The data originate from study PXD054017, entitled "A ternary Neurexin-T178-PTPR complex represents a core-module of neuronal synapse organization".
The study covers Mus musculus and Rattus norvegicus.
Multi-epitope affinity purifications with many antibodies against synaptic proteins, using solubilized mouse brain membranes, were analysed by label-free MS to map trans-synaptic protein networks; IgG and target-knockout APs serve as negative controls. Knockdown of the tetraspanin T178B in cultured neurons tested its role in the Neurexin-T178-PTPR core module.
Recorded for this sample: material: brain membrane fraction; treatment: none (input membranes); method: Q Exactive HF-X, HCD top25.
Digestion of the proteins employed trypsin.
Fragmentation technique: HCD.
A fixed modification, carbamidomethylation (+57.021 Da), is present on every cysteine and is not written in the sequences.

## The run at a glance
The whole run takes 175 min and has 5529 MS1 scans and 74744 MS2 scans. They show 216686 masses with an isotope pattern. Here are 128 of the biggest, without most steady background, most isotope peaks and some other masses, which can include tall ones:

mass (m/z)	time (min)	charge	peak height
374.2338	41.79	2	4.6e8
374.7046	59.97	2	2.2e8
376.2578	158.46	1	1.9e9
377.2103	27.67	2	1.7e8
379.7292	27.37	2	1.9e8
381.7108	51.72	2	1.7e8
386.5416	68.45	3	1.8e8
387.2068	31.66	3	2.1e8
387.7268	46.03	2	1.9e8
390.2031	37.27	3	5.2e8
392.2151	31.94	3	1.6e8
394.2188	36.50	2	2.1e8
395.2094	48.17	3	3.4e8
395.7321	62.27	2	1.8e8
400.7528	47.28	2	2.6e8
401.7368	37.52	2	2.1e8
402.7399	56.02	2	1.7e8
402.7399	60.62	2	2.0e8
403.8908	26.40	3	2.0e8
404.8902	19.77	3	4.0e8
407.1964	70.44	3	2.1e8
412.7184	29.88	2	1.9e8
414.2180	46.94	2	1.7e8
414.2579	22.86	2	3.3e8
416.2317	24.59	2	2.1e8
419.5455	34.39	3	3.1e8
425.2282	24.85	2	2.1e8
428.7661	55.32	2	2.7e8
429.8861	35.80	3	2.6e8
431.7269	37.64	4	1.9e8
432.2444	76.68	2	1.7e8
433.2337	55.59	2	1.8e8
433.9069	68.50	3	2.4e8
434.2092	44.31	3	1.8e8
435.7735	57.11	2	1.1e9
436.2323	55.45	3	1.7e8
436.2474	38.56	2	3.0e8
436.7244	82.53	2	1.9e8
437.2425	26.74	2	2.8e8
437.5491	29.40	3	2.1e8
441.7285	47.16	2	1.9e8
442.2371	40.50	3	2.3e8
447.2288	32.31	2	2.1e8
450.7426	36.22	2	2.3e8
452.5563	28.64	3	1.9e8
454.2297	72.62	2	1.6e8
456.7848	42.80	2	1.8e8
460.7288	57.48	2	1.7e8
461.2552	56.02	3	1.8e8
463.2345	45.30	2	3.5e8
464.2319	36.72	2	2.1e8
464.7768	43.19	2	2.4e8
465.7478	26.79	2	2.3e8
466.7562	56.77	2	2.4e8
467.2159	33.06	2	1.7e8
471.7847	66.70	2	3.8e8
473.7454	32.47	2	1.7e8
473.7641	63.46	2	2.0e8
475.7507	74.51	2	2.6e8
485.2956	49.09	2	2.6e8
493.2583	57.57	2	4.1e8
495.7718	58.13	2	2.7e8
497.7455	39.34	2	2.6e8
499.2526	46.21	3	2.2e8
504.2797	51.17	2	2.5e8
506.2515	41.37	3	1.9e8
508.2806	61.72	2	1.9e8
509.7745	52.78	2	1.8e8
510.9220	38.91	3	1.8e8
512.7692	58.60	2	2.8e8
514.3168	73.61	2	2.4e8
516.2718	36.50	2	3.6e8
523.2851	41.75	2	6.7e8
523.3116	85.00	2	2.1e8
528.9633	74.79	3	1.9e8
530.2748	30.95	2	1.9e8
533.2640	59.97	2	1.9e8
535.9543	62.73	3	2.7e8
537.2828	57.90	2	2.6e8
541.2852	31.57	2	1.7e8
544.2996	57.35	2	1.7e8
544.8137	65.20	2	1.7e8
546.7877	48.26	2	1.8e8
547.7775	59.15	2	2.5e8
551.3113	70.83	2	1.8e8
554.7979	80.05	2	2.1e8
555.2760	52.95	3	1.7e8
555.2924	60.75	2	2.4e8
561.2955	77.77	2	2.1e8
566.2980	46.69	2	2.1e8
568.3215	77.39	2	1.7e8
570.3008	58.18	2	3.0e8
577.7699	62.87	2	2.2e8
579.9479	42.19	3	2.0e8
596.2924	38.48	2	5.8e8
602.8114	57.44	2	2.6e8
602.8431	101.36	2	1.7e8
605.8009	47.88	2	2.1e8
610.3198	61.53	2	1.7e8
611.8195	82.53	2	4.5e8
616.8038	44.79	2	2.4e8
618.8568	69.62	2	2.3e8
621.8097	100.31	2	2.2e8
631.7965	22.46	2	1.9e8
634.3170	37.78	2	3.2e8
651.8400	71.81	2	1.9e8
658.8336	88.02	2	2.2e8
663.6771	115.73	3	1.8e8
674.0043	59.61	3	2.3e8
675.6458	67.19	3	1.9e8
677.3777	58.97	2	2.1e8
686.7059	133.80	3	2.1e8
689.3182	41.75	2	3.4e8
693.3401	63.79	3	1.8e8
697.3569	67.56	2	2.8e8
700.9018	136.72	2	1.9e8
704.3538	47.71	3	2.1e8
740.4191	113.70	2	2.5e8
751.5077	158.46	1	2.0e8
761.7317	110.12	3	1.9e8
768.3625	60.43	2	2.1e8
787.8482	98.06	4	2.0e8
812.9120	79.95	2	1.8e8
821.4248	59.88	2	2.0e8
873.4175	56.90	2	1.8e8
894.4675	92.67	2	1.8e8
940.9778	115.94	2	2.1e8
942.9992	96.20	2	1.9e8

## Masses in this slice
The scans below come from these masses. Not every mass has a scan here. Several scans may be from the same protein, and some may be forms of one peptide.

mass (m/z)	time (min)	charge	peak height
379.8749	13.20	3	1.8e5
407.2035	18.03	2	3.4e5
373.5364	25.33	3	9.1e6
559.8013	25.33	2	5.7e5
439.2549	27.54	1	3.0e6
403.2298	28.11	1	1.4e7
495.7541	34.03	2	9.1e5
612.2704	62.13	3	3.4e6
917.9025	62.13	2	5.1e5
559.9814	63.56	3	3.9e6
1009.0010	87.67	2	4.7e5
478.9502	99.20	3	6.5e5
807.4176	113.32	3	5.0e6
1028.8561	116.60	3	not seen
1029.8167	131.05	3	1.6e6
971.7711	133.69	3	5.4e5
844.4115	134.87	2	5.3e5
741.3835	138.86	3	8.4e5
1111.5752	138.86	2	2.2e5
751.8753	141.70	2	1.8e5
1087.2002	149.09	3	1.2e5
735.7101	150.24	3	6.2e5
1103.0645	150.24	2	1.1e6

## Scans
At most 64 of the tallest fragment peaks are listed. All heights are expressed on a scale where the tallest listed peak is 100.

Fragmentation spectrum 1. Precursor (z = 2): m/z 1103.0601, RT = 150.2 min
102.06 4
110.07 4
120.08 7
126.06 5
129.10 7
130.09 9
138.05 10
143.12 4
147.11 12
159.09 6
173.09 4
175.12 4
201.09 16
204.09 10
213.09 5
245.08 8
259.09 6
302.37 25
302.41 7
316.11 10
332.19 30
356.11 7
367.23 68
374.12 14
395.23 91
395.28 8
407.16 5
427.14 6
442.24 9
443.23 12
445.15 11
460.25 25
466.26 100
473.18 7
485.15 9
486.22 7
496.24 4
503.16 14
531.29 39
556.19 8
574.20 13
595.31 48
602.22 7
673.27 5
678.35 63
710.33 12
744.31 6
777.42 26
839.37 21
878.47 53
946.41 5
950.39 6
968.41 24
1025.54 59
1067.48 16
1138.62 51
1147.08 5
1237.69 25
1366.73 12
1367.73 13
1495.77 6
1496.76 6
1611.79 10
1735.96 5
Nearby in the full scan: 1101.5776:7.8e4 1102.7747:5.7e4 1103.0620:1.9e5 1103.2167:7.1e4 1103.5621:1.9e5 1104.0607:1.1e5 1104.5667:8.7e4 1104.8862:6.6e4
Best hit: (-17.03)-QLGLAEDEEVLFTVFAQGQK
How sure: 0.99
Source protein: Plexin-A1 (Plxna1, P70206)
Interpreted peaks:
466.26: b(5)
395.23: b(4)
367.23: a(4)
678.35: y(6)
1025.54: y(9)
878.47: y(8)
1138.62: y(10)
595.31: b(6)
531.29: y(5)
332.19: y(3)
777.42: y(7)
1237.69: y(11)
460.25: y(4)
968.41: b(9)
839.37: b(8)
201.09: internal AE
1067.48: b(10)
503.16: internal EDEE
374.12: internal EDE
1367.73: y(12) iso1
710.33: b(7)
443.23: y(4)-NH3
147.11: y(1)
1366.73: y(12)
445.15: internal AEDE
316.11: internal AED
442.24: y(4)-H2O
130.09: y(1)-NH3
245.08: internal ED
473.18: internal DEEV
356.11: internal EDE-H2O
129.10: y(1)-H2O
120.08: imm F
1496.76: y(13) iso1
259.09: internal EE
1495.77: y(13)
102.06: imm E
173.09: internal AE-CO

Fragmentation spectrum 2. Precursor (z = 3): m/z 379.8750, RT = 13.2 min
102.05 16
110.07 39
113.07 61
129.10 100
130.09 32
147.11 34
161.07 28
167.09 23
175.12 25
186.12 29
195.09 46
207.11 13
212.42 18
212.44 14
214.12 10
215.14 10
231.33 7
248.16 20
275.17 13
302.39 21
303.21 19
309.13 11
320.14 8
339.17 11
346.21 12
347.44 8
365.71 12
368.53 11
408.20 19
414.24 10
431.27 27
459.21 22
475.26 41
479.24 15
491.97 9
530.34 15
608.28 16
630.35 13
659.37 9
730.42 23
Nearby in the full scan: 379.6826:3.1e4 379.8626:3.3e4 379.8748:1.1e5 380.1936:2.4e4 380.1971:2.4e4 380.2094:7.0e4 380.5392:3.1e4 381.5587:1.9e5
Best hit: GHNVAEVQKR
How sure: 0.99
Source protein: Slit homolog 2 protein (Slit2, Q9R1B9)
Interpreted peaks:
195.09: b(2)
110.07: imm H
431.27: y(3)
175.12: y(1)
167.09: a(2)
730.42: y(6)
408.20: b(4)
303.21: y(2)
102.05: imm E
608.28: b(6)
530.34: y(4)
479.24: b(5)
365.71: y(6)++
309.13: b(3)
414.24: y(3)-NH3
659.37: y(5)

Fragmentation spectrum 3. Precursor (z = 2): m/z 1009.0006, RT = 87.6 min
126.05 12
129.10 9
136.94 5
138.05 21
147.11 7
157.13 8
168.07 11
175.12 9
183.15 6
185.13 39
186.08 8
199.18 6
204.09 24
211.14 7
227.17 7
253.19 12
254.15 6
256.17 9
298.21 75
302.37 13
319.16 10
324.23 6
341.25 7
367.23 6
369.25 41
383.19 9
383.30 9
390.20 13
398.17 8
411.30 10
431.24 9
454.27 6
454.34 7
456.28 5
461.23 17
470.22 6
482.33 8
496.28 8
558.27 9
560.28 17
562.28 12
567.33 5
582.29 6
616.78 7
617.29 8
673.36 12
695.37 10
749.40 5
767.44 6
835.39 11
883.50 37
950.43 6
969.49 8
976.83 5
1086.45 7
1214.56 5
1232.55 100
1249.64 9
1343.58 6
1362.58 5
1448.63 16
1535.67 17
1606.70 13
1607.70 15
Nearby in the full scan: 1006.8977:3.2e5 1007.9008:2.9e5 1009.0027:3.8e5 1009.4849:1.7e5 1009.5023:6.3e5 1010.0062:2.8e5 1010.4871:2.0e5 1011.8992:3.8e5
Best hit: LALLASSEPQGDCLTAAGDK
How sure: 0.99
Source protein: Voltage-gated potassium channel KCNC2 (Kcnc2, Q14B80)
Interpreted peaks:
1232.55: y(12)
298.21: b(3)
369.25: internal ALLA
185.13: b(2)
461.23: y(5)
1535.67: y(15)
1448.63: y(14)
1607.70: y(16) iso1
1606.70: y(16)
390.20: y(4)
562.28: y(6)
835.39: y(8)
411.30: b(4)
319.16: y(3)
383.30: a(4)
129.10: y(1)-H2O
617.29: y(12)++ iso1
482.33: b(5)
157.13: a(2)
398.17: internal PQGD
616.78: y(12)++
454.34: a(5)
147.11: y(1)
227.17: internal LL
1343.58: y(13)-H2O
767.44: b(8)-H2O
950.43: y(9)
199.18: internal LL-CO
1214.56: y(12)-H2O

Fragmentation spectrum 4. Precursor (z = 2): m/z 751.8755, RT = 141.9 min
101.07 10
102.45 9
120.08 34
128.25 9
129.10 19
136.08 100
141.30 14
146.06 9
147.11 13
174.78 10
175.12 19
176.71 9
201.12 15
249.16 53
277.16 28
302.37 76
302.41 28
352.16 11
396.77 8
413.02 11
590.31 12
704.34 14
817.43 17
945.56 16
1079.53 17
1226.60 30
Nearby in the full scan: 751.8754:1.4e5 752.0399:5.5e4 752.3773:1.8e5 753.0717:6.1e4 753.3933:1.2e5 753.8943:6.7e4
Best hit: YLFDFLDELAEK
How sure: 0.90
Source protein: Plexin-B3 (Plxnb3, Q9QY40)
Interpreted peaks:
136.08: imm Y
249.16: a(2)
120.08: imm F
1226.60: y(10)
277.16: b(2)
129.10: y(1)-H2O
817.43: y(7)
1079.53: y(9)
704.34: y(6)
147.11: y(1)

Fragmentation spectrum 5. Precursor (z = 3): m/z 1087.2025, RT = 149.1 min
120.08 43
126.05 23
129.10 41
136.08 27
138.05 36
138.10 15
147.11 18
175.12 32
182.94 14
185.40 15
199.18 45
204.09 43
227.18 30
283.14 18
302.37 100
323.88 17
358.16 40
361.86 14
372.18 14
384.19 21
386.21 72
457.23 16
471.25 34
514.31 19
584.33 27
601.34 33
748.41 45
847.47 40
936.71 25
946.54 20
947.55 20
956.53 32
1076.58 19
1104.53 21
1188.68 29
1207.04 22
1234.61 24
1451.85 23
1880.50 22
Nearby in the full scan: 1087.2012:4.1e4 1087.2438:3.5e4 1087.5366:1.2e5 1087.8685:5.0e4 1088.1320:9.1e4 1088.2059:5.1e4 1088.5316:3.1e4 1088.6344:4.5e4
Best hit: not identified

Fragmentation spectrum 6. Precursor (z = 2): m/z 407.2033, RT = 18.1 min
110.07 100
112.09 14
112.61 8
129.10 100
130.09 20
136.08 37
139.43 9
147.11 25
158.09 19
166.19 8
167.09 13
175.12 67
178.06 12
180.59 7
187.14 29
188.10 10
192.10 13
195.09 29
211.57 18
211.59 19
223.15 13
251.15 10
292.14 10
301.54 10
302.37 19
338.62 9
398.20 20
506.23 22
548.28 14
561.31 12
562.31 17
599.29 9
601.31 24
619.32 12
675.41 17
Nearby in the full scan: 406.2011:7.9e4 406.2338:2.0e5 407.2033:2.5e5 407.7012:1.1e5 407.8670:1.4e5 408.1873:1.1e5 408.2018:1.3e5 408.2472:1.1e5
Best hit: no reliable match

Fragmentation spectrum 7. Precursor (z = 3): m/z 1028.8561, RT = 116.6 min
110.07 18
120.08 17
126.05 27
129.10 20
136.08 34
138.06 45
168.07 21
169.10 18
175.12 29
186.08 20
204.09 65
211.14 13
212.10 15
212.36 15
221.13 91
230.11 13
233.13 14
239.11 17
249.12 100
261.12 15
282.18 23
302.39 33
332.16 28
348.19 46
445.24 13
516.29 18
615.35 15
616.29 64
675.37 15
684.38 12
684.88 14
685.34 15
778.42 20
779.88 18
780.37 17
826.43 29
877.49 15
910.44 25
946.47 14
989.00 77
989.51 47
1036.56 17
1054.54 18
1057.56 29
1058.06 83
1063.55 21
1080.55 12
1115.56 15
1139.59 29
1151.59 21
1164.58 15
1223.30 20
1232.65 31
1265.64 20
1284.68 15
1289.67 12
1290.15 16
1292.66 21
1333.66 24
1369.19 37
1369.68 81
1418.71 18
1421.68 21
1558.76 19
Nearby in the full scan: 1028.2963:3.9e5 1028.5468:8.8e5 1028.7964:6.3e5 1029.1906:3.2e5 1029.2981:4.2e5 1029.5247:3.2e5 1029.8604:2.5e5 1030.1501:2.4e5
Best hit: TFVASDWGLTHLVVHEQTGEVYVGAVNR
How sure: 0.99
Source protein: Plexin-A1 (Plxna1, P70206)
Interpreted peaks:
249.12: b(2)
221.13: a(2)
1369.68: y(25)++ iso1
989.51: y(9)-NH3
348.19: b(3)
1369.19: y(25)++
136.08: imm Y
1232.65: y(22)++
175.12: y(1)
1139.59: y(21)++
1333.66: y(24)++
1292.66: y(12)
1063.55: y(10)
1421.68: y(13)
778.42: y(7)
1558.76: y(14)
110.07: imm H
1054.54: y(19)++
1418.71: y(26)++
516.29: y(5)
779.88: y(14)++
239.11: internal TH
120.08: imm F
780.37: y(14)++ iso1
1290.15: y(23)++
615.35: y(6)
1164.58: y(11)
877.49: y(8)
212.10: internal QT-H2O
230.11: internal QT
Further peaks fit a co-eluting peptide: YPALPRPLTQQTLTTQADPSTEERPPALPLPLPGGEEK (4+), giving b(2) 261.12, b(3) 332.16, b(4) 445.24, y(6) 616.29, y(8) 826.43, y(10) 1036.56

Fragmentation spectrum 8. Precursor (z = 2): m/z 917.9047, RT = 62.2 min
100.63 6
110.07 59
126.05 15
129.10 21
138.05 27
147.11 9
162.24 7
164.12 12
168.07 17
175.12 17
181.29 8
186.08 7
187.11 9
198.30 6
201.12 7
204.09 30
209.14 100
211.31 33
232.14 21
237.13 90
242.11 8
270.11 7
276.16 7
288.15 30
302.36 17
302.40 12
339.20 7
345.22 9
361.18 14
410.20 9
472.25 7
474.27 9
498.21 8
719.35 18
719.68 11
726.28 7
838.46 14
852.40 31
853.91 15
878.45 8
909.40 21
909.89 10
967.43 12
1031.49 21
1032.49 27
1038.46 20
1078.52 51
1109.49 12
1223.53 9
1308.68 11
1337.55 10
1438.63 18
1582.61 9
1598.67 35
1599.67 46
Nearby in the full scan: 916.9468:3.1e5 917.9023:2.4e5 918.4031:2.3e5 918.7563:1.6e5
Best hit: HVCTNNAADCAFLEGR
How sure: 0.99
Source protein: Plexin-A1 (Plxna1, P70206)
Interpreted peaks:
209.14: a(2)
237.13: b(2)
110.07: imm H
1599.67: y(14) iso1
1598.67: y(14)
852.40: y(7)
232.14: y(2)
909.40: p-NH3++
1038.46: y(9)
1438.63: y(13)
175.12: y(1)
361.18: y(3)
967.43: y(8)
1109.49: y(10)
1337.55: y(12)
474.27: y(4)
1223.53: y(11)
498.21: b(4)
726.28: b(6)

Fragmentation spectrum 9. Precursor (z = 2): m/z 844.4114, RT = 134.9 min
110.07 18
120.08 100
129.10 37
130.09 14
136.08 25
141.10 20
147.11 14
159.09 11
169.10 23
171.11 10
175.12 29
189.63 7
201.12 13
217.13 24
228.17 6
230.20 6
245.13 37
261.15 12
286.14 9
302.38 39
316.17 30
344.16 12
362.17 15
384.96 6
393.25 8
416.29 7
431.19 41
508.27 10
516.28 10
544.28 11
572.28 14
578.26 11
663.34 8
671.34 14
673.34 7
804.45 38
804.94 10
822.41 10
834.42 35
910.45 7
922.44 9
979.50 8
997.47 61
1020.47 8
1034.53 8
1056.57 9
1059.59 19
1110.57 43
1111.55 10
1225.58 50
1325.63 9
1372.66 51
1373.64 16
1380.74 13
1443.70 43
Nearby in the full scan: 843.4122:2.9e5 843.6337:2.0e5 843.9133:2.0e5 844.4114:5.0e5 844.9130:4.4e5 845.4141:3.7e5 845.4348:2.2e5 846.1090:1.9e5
Best hit: FPAFDIYYVYSFR
How sure: 0.99
Source protein: Plexin-A1 (Plxna1, P70206)
Interpreted peaks:
120.08: imm F
997.47: y(7)
1372.66: y(10)
1225.58: y(9)
1443.70: y(11)
1110.57: y(8)
431.19: internal PAFD
245.13: b(2)
834.42: y(6)
316.17: b(3)
175.12: y(1)
136.08: imm Y
217.13: a(2)
169.10: internal PA
141.10: internal PA-CO
1373.64: y(10) iso1
572.28: y(4)
671.34: y(5)
544.28: internal PAFDI
578.26: b(5)
673.34: b(6)-H2O

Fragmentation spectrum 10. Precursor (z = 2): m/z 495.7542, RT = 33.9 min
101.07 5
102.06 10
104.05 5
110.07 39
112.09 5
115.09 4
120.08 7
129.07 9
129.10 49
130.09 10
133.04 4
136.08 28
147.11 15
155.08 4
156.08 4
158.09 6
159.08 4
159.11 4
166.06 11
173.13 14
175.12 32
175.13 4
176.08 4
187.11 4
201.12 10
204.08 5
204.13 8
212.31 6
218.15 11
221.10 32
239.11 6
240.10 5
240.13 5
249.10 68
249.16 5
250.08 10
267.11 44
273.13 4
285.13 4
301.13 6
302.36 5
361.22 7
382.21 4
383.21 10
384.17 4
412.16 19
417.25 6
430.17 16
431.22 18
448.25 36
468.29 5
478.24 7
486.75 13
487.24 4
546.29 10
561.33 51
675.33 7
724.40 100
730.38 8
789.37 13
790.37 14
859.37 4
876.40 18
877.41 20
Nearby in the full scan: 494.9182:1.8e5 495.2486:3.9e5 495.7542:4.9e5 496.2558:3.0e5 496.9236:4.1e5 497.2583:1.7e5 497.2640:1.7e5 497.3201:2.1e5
Best hit: EHYLSSVR
How sure: 0.99
Source protein: Plexin-A1 (Plxna1, P70206)
Interpreted peaks:
724.40: y(6)
249.10: b(2)-H2O
561.33: y(5)
267.11: b(2)
110.07: imm H
448.25: y(4)
175.12: y(1)
136.08: imm Y
412.16: b(3)-H2O
430.17: b(3)
173.13: internal LS-CO
486.75: p-H2O++
201.12: internal LS
102.06: a(1)
361.22: y(3)
239.11: a(2)
301.13: internal HY
158.09: y(1)-NH3
112.09: imm R-NH3
487.24: p-NH3++
273.13: internal HY-CO
159.11: internal SV-CO
187.11: internal SV

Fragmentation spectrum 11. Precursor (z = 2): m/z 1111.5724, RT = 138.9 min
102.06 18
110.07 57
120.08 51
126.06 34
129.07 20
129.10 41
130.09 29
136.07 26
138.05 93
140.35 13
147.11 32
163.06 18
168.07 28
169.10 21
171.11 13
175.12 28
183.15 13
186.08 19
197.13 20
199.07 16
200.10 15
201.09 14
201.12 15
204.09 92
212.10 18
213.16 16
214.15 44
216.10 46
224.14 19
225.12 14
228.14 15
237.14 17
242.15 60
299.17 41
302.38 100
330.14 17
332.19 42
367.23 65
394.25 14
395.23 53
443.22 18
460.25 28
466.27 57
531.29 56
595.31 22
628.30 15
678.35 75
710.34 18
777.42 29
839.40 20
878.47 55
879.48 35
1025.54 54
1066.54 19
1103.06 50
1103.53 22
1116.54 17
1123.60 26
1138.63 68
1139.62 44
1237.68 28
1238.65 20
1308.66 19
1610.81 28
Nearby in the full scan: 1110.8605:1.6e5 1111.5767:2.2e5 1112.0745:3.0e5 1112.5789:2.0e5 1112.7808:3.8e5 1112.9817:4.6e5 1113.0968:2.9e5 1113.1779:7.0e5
Against scan 1, the neutral mass is about 17.02 Da heavier. The peaks in common include scan 1's y(3), y(4), y(5), y(6), y(7), y(8), y(9) and y(11).
Best hit: QLGLAEDEEVLFTVFAQGQK
How sure: 0.99
Source protein: Plexin-A1 (Plxna1, P70206)
Interpreted peaks:
678.35: y(6)
242.15: b(2)
466.27: b(5)-NH3
531.29: y(5)
878.47: y(8)
1025.54: y(9)
395.23: b(4)-NH3
120.08: imm F
1103.06: p-NH3++
214.15: a(2)
332.19: y(3)
129.10: y(1)-H2O
299.17: b(3)
879.48: y(8) iso1
147.11: y(1)
777.42: y(7)
130.09: y(1)-NH3
1237.68: y(11)
1610.81: y(14)
460.25: y(4)
595.31: b(6)-NH3
224.14: b(2)-H2O
443.22: y(4)-NH3
710.34: b(7)-NH3
102.06: imm E
213.16: internal VL
201.12: internal TV
200.10: internal AQ
201.09: internal AE
394.25: b(4)-H2O
225.12: b(2)-NH3
171.11: internal LG

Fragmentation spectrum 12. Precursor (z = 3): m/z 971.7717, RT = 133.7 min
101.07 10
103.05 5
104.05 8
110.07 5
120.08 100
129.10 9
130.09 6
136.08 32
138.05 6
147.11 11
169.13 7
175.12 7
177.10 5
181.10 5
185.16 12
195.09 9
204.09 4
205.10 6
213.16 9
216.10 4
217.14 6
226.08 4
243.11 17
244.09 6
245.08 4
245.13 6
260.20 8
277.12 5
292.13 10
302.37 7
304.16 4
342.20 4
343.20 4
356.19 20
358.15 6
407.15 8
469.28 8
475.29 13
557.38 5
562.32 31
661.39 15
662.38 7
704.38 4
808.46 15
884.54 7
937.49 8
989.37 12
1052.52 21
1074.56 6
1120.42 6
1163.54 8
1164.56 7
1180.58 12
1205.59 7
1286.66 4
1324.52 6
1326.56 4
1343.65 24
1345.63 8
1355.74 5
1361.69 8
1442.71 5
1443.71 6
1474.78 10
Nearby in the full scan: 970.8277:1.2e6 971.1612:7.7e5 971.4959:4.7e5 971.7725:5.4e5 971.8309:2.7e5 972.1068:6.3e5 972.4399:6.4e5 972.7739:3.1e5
Best hit: LMANEEDADMFGFVYQDEFVSSQLK
How sure: 0.99
Source protein: Plexin-A1 (Plxna1, P70206)
Interpreted peaks:
120.08: imm F
136.08: imm Y
562.32: y(5)
1343.65: y(11)
1052.52: y(9)
661.39: y(6)
808.46: y(7)
475.29: y(4)
1180.58: y(10)
989.37: b(9)
147.11: y(1)
292.13: internal YQ
101.07: imm Q
129.10: y(1)-H2O
104.05: imm M
260.20: y(2)
937.49: y(8)
407.15: internal YQD
1163.54: y(10)-NH3
1164.56: y(10)-NH3 iso1
662.38: y(6) iso1
1324.52: b(12)
1120.42: b(10)
245.13: b(2)
1443.71: y(12) iso1
217.14: a(2)
205.10: internal FG
244.09: internal NE
130.09: y(1)-NH3
277.12: internal EF
177.10: internal FG-CO
1442.71: y(12)
1326.56: y(23)-NH3++
226.08: internal NE-H2O
304.16: internal GFV
216.10: internal SQ
245.08: internal ED

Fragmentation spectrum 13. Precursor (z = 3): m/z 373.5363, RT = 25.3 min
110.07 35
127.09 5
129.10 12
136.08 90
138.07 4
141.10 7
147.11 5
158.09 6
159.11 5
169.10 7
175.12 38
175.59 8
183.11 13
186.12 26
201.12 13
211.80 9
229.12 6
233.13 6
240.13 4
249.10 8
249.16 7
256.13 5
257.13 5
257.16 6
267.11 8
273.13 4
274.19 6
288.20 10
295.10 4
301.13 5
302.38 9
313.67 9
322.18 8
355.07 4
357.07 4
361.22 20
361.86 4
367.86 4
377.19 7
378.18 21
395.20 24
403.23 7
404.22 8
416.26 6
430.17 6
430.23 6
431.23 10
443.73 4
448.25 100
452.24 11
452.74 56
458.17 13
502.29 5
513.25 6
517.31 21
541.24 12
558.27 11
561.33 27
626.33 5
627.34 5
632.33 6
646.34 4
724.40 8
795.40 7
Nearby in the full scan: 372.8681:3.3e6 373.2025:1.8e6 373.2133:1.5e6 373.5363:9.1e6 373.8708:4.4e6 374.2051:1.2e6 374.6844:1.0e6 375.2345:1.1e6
Relative to scan 10, this peptide measures about 128.09 Da heavier. Recurring here: that scan's y(1), y(3), y(4), y(5) and y(6). Moved by the same mass: that scan's b(2) to 395.20 (b(3) here), b(3) to 558.27 (b(4) here).
Best hit: KEHYLSSVR
How sure: 0.99
Source protein: Plexin-A1 (Plxna1, P70206)
Interpreted peaks:
448.25: y(4)
136.08: imm Y
175.12: y(1)
110.07: imm H
561.33: y(5)
395.20: b(3)
378.18: b(3)-NH3
361.22: y(3)
201.12: internal LS
183.11: internal LS-H2O
541.24: b(4)-NH3
558.27: b(4)
431.23: y(7)++
267.11: internal EH
249.10: internal EH-H2O
724.40: y(6)
377.19: b(3)-H2O
158.09: y(1)-NH3
257.16: y(2)-NH3
430.17: internal EHY
430.23: y(4)-H2O
274.19: y(2)
301.13: internal HY
367.86: p-NH3+++
240.13: b(2)-H2O
273.13: internal HY-CO

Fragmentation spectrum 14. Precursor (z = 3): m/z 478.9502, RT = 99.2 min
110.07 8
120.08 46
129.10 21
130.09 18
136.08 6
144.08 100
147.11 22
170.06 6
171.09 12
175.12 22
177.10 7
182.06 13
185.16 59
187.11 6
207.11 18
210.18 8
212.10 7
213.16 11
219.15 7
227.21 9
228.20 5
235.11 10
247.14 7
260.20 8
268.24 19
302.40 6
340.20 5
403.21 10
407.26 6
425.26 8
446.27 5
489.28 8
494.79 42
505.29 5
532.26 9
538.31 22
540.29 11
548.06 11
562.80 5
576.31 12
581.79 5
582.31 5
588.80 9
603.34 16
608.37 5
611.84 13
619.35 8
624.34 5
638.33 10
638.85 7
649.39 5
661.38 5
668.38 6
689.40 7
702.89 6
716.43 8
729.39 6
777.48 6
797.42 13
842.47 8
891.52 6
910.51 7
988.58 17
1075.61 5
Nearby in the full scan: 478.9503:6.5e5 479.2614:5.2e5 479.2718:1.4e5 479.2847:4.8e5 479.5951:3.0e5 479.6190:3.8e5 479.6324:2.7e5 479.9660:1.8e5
Best hit: IVFSPNKLEFIK
How sure: 0.99
Source protein: Voltage-gated potassium channel KCNC2 (Kcnc2, Q14B80)
Interpreted peaks:
185.16: a(2)
120.08: imm F
494.79: y(8)++
147.11: y(1)
538.31: y(9)++
129.10: y(1)-H2O
130.09: y(1)-NH3
988.58: y(8)
611.84: y(10)++
213.16: b(2)
260.20: y(2)
777.48: y(6)
891.52: y(7)
729.39: internal PNKLEF
407.26: y(3)
1075.61: y(9)
649.39: y(5)
582.31: internal PNKLE
661.38: y(11)++
340.20: internal PNK
446.27: y(7)++

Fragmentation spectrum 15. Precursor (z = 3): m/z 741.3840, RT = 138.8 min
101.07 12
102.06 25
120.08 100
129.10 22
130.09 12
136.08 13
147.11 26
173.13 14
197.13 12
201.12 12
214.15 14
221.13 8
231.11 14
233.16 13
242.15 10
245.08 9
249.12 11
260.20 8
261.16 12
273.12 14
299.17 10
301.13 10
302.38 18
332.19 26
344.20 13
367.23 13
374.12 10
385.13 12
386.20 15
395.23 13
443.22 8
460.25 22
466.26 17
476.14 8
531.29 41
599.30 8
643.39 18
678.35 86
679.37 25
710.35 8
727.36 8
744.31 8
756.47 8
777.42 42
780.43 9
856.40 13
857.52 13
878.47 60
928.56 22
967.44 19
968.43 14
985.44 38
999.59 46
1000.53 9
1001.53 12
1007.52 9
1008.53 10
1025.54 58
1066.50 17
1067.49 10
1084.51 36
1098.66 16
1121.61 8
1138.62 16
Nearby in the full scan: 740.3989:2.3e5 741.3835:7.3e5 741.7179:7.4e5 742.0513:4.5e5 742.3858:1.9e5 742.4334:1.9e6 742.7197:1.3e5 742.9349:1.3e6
Same neutral mass as scan 11, in a different charge state and at about the same time. Recurring here: that scan's y(1), y(3), y(4), y(5), y(6), y(7), y(8) and y(9).
Best hit: QLGLAEDEEVLFTVFAQGQK
How sure: 0.99
Source protein: Plexin-A1 (Plxna1, P70206)
Interpreted peaks:
120.08: imm F
678.35: y(6)
878.47: y(8)
1025.54: y(9)
777.42: y(7)
531.29: y(5)
985.44: b(9)
1084.51: b(10)
332.19: y(3)
147.11: y(1)
102.06: imm E
679.37: y(6) iso1
460.25: y(4)
129.10: y(1)-H2O
967.44: b(9)-H2O
1066.50: b(10)-H2O
466.26: b(5)-NH3
1138.62: y(10)
968.43: b(9)-H2O iso1
173.13: internal TV-CO
231.11: internal FT-H2O
214.15: a(2)
856.40: b(8)
395.23: b(4)-NH3
233.16: internal LF-CO
201.12: internal TV
261.16: internal LF
130.09: y(1)-NH3
101.07: a(1)
249.12: internal FT
242.15: b(2)
1067.49: b(10)-NH3
299.17: b(3)
1008.53: y(9)-H2O iso1
374.12: internal EDE
245.08: internal ED
1007.52: y(9)-H2O
221.13: internal FT-CO
443.22: y(4)-NH3
727.36: b(7)

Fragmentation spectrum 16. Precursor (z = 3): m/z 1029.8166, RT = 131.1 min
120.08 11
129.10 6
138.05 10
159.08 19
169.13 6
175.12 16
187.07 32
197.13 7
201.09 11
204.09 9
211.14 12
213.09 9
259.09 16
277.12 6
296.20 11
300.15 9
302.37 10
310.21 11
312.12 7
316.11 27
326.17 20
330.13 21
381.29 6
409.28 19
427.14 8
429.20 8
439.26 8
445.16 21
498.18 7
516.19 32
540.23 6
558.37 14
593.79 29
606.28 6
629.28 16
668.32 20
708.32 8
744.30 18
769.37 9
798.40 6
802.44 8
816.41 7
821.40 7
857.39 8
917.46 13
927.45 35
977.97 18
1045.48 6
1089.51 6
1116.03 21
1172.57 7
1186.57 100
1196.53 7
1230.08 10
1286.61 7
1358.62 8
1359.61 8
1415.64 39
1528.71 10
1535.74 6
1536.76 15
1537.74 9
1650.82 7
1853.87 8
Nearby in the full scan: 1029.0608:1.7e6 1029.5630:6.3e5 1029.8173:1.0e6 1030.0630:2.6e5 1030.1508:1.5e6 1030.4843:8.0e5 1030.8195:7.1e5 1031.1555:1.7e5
Best hit: DAEEALDIFETPDLIGGDPGDDEDLAAKR
How sure: 0.99
Source protein: Voltage-gated potassium channel KCNC2 (Kcnc2, Q14B80)
Interpreted peaks:
1186.57: y(11)
1415.64: y(14)
927.45: y(18)++
516.19: b(5)
187.07: b(2)
593.79: y(11)++
316.11: b(3)
330.13: internal AEE
445.16: b(4)
1116.03: y(21)++
326.17: internal PDL
159.08: a(2)
977.97: y(19)++
744.30: b(7)
259.09: internal EE
175.12: y(1)
629.28: b(6)
558.37: y(5)
917.46: y(8)
201.09: internal AE
120.08: imm F
1230.08: y(23)++
1528.71: y(15)
300.15: internal ALD
213.09: internal PD
1359.61: y(13) iso1
857.39: b(8)
427.14: b(4)-H2O
708.32: y(14)++
429.20: internal EALD
802.44: y(7)
439.26: internal PDLI
1358.62: y(13)
1853.87: y(18)
1172.57: y(22)++
312.12: internal AEE-H2O
498.18: b(5)-H2O
821.40: y(16)++
1286.61: y(24)++
1089.51: y(10)
277.12: internal FE

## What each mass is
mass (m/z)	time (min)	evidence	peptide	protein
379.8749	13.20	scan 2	GHNVAEVQKR	Slit2
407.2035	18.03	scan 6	not assigned	-
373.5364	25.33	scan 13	KEHYLSSVR	Plxna1
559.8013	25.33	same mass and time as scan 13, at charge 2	KEHYLSSVR	Plxna1
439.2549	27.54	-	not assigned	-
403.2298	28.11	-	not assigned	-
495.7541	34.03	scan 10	EHYLSSVR	Plxna1
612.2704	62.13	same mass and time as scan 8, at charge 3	HVCTNNAADCAFLEGR	Plxna1
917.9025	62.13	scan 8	HVCTNNAADCAFLEGR	Plxna1
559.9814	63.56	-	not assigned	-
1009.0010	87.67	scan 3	LALLASSEPQGDCLTAAGDK	Kcnc2
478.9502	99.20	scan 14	IVFSPNKLEFIK	Kcnc2
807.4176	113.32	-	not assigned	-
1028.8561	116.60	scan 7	TFVASDWGLTHLVVHEQTGEVYVGAVNR	Plxna1
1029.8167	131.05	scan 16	DAEEALDIFETPDLIGGDPGDDEDLAAKR	Kcnc2
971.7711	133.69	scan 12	LMANEEDADMFGFVYQDEFVSSQLK	Plxna1
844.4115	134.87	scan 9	FPAFDIYYVYSFR	Plxna1
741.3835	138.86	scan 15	QLGLAEDEEVLFTVFAQGQK	Plxna1
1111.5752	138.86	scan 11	QLGLAEDEEVLFTVFAQGQK	Plxna1
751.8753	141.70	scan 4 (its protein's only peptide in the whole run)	YLFDFLDELAEK	Plxnb3 (rests on one peptide)
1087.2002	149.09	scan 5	not assigned	-
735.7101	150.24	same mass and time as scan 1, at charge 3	(-17.03)-QLGLAEDEEVLFTVFAQGQK	Plxna1
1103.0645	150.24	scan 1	(-17.03)-QLGLAEDEEVLFTVFAQGQK	Plxna1

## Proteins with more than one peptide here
- Scans 1, 7, 8, 9, 10, 11, 12, 13 and 15: 7 peptides of Plexin-A1 (Plxna1, P70206). These scans cover residues 41-68, 154-162, 204-228, 237-249, 325-344 and 682-697 of its 1894 residues.
- Scans 3, 14 and 16: 3 peptides of Voltage-gated potassium channel KCNC2 (Kcnc2, Q14B80). These scans cover residues 34-53, 165-193 and 305-316 of its 642 residues.